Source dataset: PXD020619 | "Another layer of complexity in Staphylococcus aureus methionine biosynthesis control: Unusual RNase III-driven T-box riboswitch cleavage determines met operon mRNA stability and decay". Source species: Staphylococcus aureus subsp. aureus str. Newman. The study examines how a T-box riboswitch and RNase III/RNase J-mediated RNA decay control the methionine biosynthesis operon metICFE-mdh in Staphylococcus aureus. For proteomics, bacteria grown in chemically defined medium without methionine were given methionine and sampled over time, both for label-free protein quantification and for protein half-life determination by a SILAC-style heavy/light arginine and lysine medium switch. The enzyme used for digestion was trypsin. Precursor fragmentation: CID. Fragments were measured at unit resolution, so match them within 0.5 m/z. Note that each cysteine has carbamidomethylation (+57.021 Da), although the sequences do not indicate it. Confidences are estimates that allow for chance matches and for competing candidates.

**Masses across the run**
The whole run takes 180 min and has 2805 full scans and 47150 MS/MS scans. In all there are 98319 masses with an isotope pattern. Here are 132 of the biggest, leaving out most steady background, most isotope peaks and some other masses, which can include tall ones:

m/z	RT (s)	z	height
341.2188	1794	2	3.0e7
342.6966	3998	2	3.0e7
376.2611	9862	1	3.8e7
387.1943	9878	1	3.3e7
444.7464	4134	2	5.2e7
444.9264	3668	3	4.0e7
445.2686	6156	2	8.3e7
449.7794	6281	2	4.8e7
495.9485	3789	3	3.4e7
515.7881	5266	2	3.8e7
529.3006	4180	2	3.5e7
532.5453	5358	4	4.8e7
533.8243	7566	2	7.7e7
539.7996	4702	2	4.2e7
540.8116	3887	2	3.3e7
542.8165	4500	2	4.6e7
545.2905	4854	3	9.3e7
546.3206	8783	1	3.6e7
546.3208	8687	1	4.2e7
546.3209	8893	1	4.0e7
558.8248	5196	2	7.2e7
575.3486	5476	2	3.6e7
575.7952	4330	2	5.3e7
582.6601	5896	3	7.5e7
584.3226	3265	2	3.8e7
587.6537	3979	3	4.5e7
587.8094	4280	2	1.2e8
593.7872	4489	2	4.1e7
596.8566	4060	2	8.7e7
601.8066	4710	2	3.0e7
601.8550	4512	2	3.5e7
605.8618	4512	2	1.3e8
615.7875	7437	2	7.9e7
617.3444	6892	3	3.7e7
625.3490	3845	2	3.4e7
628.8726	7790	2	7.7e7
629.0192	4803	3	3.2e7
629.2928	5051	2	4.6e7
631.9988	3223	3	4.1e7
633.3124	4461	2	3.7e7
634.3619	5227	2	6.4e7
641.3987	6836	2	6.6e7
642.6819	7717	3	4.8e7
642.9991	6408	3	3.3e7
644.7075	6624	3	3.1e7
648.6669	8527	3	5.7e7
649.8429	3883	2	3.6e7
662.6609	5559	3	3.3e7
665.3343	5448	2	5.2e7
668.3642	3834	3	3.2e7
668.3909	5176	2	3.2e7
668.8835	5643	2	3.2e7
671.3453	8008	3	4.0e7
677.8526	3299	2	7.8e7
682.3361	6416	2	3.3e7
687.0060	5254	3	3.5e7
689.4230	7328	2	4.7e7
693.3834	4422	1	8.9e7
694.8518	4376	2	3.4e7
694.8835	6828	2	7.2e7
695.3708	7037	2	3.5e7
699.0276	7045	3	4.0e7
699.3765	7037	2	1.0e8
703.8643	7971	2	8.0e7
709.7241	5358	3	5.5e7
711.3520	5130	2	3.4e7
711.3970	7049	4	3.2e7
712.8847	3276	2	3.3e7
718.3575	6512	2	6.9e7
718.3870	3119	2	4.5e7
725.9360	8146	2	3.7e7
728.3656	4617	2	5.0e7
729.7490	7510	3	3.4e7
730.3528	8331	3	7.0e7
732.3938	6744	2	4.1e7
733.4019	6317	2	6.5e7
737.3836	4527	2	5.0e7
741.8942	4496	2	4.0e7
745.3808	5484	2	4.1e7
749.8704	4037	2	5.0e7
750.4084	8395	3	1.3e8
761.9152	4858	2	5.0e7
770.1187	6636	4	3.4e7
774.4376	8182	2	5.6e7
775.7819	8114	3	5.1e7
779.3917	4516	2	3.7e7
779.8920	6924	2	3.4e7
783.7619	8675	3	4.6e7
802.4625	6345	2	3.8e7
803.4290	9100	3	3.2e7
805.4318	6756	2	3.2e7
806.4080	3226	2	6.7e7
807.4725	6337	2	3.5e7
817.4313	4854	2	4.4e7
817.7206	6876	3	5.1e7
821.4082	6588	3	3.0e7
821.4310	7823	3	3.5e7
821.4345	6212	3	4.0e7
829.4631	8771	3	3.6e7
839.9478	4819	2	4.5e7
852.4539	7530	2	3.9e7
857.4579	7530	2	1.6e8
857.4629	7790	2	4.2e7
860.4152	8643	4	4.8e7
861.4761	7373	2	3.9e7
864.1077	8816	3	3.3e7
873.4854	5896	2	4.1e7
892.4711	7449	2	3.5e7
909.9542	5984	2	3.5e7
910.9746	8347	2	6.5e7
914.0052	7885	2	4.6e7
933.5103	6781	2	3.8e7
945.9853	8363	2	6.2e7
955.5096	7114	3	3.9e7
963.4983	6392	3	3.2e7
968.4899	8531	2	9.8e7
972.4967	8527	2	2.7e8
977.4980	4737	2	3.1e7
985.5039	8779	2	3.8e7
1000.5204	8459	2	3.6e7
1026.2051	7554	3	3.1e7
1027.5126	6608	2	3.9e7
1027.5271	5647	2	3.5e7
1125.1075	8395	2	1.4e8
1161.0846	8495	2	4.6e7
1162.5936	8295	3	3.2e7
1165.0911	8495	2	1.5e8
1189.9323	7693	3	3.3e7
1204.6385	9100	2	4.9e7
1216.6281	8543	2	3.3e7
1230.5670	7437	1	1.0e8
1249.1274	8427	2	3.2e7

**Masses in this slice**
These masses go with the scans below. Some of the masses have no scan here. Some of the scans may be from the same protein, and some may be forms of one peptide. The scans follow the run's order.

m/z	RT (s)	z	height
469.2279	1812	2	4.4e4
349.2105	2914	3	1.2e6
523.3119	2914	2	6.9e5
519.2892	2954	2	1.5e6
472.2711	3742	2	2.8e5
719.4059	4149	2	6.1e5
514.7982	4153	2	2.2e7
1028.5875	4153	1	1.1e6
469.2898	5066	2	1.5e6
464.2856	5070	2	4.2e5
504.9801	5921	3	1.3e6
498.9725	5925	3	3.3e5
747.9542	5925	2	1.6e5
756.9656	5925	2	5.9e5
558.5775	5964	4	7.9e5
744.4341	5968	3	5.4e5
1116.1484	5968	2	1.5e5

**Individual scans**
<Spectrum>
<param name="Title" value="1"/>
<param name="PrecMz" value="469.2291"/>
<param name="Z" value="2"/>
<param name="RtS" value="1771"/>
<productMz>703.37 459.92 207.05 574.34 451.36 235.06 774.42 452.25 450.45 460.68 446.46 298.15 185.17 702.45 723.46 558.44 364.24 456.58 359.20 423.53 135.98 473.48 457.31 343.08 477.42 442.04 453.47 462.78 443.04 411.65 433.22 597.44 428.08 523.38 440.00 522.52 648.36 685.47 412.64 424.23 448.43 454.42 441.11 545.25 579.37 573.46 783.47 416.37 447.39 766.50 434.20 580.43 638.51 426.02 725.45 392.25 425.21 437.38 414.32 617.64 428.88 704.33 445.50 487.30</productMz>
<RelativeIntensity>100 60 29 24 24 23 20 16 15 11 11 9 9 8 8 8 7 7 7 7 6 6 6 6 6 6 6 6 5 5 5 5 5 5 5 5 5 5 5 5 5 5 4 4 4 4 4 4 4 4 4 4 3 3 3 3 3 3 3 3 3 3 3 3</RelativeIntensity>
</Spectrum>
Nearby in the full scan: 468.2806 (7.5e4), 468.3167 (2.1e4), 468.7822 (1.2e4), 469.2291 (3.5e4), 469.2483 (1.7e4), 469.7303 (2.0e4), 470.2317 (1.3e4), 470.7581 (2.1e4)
Candidates:
#1 YAESQGFK(+8.01) [99%]
From: Peptide chain release factor 1 (prfA, A6QIW2)
Fragment assignments:
703.37	y6
459.92	precursor-H2O++
207.05	a2
574.34	y5
451.36	b4
235.06	b2
774.42	y7
364.24	b3
359.20	y3
433.22	b4-H2O
579.37	b5
783.47	b7
704.33	y6 isotope
487.30	y4

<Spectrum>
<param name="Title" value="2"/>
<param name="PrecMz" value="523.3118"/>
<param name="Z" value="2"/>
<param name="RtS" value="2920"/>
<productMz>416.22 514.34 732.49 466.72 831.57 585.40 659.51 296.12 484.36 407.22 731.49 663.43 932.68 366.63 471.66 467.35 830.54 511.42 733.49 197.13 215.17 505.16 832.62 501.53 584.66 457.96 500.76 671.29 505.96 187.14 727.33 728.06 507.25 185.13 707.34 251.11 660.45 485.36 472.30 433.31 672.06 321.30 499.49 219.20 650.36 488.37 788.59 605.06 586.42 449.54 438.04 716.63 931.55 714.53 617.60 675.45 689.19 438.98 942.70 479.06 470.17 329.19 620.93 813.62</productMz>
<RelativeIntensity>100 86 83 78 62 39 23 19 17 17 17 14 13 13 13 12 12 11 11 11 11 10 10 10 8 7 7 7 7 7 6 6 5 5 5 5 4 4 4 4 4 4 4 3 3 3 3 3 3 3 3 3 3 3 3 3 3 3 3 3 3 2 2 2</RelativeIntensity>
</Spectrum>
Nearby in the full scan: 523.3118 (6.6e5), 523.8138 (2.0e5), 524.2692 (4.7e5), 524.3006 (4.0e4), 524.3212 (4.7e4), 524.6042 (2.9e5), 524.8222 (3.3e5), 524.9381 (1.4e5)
Candidates:
#1 ITVFTYK(+8.01)R(+10.01) [99%]
From: Large ribosomal subunit protein bL21 (rplU, A6QHI9)
Fragment assignments:
416.22	y6++
514.34	precursor-H2O++
732.49	y5
466.72	y7++
831.57	y6
585.40	y4
296.12	b3-H2O
484.36	y3
932.68	y7
366.63	y5++
733.49	y5 isotope
197.13	b2-H2O
215.17	b2
832.62	y6 isotope
187.14	a2
185.13	y1
707.34	b6-H2O
485.36	y3 isotope
433.31	a4
321.30	y2
586.42	y4 isotope
714.53	y5-H2O
813.62	y6-H2O

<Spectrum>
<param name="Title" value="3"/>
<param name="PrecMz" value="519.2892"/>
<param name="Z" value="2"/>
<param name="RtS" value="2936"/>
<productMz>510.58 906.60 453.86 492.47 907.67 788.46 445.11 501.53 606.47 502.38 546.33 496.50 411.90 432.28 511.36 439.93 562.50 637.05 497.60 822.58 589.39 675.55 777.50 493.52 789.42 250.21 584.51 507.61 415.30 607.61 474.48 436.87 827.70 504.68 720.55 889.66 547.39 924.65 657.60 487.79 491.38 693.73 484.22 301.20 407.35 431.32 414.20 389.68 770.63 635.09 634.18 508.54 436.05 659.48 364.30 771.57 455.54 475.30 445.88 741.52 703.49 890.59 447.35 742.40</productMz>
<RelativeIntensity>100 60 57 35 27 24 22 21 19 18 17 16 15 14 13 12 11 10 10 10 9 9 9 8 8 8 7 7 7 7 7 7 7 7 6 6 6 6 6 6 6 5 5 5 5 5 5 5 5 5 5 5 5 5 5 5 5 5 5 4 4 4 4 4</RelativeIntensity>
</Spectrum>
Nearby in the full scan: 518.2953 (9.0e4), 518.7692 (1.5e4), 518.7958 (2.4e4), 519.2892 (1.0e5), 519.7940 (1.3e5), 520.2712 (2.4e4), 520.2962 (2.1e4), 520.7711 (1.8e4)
Candidates:
#1 LK(+8.01)ELNNGEL [99%]
From: Peptide chain release factor 1 (prfA, A6QIW2)
Fragment assignments:
510.58	precursor-H2O++
906.60	b8
453.86	b8++ or y8-H2O++
492.47	b4
907.67	b8 isotope
788.46	y7
606.47	b5
546.33	y5
432.28	y4
589.39	b5-NH3
777.50	b7
493.52	b4 isotope
789.42	y7 isotope
250.21	b2
415.30	y4-NH3
607.61	b5 isotope
474.48	b4-H2O
720.55	b6
547.39	y5 isotope
924.65	y8
414.20	y4-H2O
659.48	y6
703.49	b6-NH3

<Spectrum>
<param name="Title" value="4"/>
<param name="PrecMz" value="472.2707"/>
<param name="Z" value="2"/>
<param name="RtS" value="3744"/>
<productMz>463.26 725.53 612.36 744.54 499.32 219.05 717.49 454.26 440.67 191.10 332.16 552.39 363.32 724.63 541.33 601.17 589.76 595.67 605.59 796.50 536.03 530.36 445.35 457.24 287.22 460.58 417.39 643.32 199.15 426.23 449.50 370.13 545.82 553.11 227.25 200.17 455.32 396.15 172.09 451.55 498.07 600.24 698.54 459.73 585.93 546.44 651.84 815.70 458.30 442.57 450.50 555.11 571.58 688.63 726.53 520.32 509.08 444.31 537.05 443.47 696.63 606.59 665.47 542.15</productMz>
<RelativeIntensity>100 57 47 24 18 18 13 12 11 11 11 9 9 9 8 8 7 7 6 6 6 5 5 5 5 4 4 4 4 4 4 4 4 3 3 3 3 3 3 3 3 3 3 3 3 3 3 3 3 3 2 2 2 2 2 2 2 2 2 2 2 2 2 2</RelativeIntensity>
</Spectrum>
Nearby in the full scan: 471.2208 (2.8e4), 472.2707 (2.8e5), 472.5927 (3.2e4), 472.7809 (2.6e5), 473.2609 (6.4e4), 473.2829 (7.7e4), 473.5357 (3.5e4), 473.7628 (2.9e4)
Candidates:
#1 FAIIETGGK(+8.01) [98%]
From: Large ribosomal subunit protein bL21 (rplU, A6QHI9)
Fragment assignments:
463.26	precursor-H2O++
725.53	y7
612.36	y6
499.32	y5
219.05	b2
191.10	a2
332.16	b3
363.32	y7++
796.50	y8
445.35	b4
726.53	y7 isotope

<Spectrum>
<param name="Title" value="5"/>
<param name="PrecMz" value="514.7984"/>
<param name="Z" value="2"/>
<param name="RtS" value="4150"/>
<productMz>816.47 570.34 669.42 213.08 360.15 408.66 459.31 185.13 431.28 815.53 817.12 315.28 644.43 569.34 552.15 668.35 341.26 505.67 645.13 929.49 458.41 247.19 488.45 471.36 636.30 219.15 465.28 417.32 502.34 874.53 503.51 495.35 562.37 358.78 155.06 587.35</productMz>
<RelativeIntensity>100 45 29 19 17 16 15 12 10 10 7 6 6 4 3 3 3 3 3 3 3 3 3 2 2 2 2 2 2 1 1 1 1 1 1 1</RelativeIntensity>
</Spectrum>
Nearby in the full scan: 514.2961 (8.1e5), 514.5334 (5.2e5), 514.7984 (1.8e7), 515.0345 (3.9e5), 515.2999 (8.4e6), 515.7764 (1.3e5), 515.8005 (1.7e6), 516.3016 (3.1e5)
Candidates:
#1 VLFVGGDSVK(+8.01) [99%]
From: Large ribosomal subunit protein bL21 (rplU, A6QHI9)
Fragment assignments:
816.47	y8
570.34	y6
669.42	y7
213.08	b2
360.15	b3
408.66	y8++
459.31	b4
185.13	a2
431.28	a4
341.26	y3
929.49	y9
874.53	b9

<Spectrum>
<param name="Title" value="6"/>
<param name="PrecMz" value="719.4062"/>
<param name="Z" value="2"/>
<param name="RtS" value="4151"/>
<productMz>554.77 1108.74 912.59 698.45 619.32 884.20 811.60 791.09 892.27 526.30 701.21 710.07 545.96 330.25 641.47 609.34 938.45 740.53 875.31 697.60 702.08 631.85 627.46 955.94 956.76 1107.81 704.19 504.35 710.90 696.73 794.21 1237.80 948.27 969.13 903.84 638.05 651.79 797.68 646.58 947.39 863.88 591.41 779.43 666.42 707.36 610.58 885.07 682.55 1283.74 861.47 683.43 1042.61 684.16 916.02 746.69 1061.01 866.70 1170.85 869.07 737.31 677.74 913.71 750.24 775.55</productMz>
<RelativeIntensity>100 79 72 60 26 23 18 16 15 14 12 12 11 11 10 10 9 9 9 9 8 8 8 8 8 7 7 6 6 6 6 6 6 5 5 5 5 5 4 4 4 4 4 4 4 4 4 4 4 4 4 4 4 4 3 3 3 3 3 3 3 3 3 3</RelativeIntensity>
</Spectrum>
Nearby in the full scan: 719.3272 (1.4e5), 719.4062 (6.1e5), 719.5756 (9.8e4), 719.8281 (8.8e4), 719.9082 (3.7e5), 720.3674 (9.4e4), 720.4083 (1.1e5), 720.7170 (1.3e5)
Candidates:
#1 SLEPVTIGSGTQIK(+8.01) [99%]
From: Penicillin-binding protein 1 (pbpA, A0A0H3K8A4)
Fragment assignments:
554.77	y11++
1108.74	y11
912.59	y9
698.45	y7
619.32	y12++
811.60	y8
526.30	b5
545.96	y11-H2O++
330.25	b3
641.47	y6
609.34	b6-H2O
740.53	b7
627.46	b6
1237.80	y12
779.43	b8-H2O
1283.74	b13
1042.61	b11
913.71	y9 isotope

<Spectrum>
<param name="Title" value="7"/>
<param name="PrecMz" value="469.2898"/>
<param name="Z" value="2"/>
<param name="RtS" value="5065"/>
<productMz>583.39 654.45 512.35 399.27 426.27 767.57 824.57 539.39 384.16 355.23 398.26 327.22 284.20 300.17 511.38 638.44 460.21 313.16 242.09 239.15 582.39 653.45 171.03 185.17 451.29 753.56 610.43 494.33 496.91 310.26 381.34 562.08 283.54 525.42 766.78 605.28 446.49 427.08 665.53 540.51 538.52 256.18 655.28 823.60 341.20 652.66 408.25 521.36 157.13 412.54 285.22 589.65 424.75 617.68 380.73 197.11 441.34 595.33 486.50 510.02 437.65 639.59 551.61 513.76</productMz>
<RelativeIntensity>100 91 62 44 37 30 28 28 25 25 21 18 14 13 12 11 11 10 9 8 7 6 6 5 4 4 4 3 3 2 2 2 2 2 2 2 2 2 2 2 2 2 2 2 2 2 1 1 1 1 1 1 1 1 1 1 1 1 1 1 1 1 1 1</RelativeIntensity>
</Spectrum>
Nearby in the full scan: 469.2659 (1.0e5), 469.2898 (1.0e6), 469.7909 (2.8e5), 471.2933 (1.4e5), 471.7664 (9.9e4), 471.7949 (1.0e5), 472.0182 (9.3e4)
Candidates:
#1 IGLAALVDR(+10.01) [99%]
From: Bifunctional protein PyrR (pyrR, A6QG99)
Fragment assignments:
583.39	y5
654.45	y6
512.35	y4
399.27	y3
426.27	b5
767.57	y7
824.57	y8
539.39	b6
384.16	y7++
355.23	b4
284.20	b3
300.17	y2
511.38	a6
638.44	b7
460.21	precursor-H2O++
171.03	b2
185.17	y1
753.56	b8
610.43	a7
494.33	y4-H2O
381.34	y3-H2O
427.08	b5 isotope
540.51	b6 isotope
655.28	y6 isotope
639.59	b7 isotope

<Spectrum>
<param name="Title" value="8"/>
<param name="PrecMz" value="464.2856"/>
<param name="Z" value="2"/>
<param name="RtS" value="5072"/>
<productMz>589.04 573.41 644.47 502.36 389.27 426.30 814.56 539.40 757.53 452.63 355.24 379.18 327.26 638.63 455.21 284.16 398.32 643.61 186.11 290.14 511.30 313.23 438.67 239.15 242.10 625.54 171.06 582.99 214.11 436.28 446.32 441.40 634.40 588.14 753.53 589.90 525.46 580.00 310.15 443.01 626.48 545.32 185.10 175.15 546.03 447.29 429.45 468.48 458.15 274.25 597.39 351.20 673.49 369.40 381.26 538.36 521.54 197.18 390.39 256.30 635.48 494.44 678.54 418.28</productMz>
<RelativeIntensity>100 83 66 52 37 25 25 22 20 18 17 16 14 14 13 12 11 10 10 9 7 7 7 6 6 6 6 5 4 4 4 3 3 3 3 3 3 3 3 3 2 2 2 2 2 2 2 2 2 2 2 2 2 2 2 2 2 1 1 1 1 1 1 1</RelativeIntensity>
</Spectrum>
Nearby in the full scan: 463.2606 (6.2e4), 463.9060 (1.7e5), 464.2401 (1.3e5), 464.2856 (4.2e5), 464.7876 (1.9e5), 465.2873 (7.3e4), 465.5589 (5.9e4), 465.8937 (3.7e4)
Relative to scan 7, the neutral mass is about 10.01 Da lighter. Recurring here: that scan's b2, b3, b4, b5, b6, b7 and b8. Shifted by that mass: scan 7's y1 to 175.15, y2 to 290.14, y3 to 389.27, y4 to 502.36, y5 to 573.41.
Candidates:
#1 IGLAALVDR [99%]
From: Bifunctional protein PyrR (pyrR, A6QG99)
Fragment assignments:
573.41	y5
644.47	y6
502.36	y4
389.27	y3
426.30	b5
814.56	y8
539.40	b6
757.53	y7
355.24	b4
379.18	y7++
327.26	a4
638.63	b7
455.21	precursor-H2O++
284.16	b3
398.32	a5
290.14	y2
171.06	b2
753.53	b8
175.15	y1
390.39	y3 isotope

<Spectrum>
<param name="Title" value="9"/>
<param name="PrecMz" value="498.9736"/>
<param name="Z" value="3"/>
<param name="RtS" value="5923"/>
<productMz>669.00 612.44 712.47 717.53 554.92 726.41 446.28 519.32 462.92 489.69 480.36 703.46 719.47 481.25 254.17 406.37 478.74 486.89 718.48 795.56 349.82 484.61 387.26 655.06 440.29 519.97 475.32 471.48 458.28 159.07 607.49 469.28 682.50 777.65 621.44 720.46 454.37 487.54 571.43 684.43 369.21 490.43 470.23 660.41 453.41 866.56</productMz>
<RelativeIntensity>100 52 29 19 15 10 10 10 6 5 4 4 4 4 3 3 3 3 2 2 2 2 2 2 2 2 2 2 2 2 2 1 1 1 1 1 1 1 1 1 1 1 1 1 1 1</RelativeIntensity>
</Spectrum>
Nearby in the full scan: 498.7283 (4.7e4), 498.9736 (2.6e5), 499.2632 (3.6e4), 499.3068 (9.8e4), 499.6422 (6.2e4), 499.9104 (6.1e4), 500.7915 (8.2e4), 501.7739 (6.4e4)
Candidates:
#1 ASLDAILLNARPIK [99%]
From: Bifunctional protein PyrR (pyrR, A6QG99)
Fragment assignments:
669.00	y12++
612.44	y11++
712.47	y13++
554.92	y10++
446.28	y12+++
519.32	y9++
462.92	y8++
703.46	y13-H2O++
254.17	b3-H2O
406.37	y7++
349.82	y6++
387.26	b4

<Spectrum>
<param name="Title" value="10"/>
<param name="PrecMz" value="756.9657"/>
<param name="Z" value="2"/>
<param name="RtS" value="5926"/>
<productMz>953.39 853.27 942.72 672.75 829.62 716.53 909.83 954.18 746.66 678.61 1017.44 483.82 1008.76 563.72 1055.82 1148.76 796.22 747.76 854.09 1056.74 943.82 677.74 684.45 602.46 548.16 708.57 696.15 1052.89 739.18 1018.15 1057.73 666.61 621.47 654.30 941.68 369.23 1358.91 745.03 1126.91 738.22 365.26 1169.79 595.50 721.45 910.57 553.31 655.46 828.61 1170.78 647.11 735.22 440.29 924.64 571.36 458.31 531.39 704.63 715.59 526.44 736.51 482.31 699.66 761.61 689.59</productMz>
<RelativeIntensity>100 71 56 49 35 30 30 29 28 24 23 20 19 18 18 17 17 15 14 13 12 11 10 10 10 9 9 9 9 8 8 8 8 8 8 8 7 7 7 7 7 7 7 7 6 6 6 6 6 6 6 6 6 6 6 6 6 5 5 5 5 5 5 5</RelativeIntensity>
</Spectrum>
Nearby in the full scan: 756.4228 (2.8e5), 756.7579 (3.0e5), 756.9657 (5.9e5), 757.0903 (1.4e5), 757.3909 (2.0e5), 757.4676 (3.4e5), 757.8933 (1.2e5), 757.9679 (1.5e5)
Candidates:
#1 ASLDAILLNAR(+10.01)PIK(+8.01) [99%]
From: Bifunctional protein PyrR (pyrR, A6QG99)
Fragment assignments:
942.72	y8
829.62	y7
716.53	y6
1055.82	y9
1148.76	b11
1056.74	y9 isotope
943.82	y8 isotope
684.45	b7
602.46	y5
621.47	y11++
369.23	b4-H2O
1358.91	b13
1126.91	y10
365.26	y3
721.45	y13++
553.31	b6-H2O
440.29	b5-H2O
924.64	y8-H2O
571.36	b6
458.31	b5
531.39	y4

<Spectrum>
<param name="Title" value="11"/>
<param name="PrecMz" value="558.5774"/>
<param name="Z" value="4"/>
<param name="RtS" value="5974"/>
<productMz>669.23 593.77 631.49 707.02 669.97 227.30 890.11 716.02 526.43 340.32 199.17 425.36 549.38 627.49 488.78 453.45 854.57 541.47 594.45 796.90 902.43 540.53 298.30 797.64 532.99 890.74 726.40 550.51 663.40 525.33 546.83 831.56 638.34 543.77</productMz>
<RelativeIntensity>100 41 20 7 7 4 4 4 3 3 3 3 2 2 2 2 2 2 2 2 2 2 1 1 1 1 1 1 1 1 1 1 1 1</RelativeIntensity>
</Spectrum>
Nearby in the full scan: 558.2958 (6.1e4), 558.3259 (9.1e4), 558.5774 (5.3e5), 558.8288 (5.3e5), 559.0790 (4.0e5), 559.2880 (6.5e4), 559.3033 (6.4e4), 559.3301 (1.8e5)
Candidates:
#1 ILLIPK(+8.01)DPNDDK(+8.01)DVIVEIR(+10.01) [99%]
From: Peptide chain release factor 1 (prfA, A6QIW2)
Fragment assignments:
669.23	y17+++
593.77	y15+++
631.49	y16+++
227.30	b2
890.11	y15++
716.02	y12++
526.43	y4
340.32	b3
199.17	a2
425.36	a4
453.45	b4

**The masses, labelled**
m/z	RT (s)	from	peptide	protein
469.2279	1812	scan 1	YAESQGFK(+8.01)	prfA
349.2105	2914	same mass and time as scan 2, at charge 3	ITVFTYK(+8.01)R(+10.01)	rplU
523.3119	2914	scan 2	ITVFTYK(+8.01)R(+10.01)	rplU
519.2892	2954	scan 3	LK(+8.01)ELNNGEL	prfA
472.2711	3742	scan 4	FAIIETGGK(+8.01)	rplU
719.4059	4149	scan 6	SLEPVTIGSGTQIK(+8.01)	pbpA
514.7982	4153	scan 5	VLFVGGDSVK(+8.01)	rplU
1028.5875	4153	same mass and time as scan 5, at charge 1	VLFVGGDSVK(+8.01)	rplU
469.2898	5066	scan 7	IGLAALVDR(+10.01)	pyrR
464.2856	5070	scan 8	IGLAALVDR	pyrR
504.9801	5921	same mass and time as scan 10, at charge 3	ASLDAILLNAR(+10.01)PIK(+8.01)	pyrR
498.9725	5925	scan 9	ASLDAILLNARPIK	pyrR
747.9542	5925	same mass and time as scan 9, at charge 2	ASLDAILLNARPIK	pyrR
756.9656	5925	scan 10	ASLDAILLNAR(+10.01)PIK(+8.01)	pyrR
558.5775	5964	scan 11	ILLIPK(+8.01)DPNDDK(+8.01)DVIVEIR(+10.01)	prfA
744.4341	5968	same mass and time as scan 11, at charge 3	ILLIPK(+8.01)DPNDDK(+8.01)DVIVEIR(+10.01)	prfA
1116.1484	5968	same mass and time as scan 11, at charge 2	ILLIPK(+8.01)DPNDDK(+8.01)DVIVEIR(+10.01)	prfA

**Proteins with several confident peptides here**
- Scans 1, 3 and 11: 3 peptides of Peptide chain release factor 1 (prfA, A6QIW2). These scans cover residues 97-115, 137-144 and 350-358 of its 358 residues.
- Scans 2, 4 and 5: 3 peptides of Large ribosomal subunit protein bL21 (rplU, A6QHI9). These scans cover residues 2-10, 38-47 and 71-78 of its 102 residues.
- Scans 7, 8, 9 and 10: 2 peptides of Bifunctional protein PyrR (pyrR, A6QG99). These scans cover residues 113-135 of its 175 residues.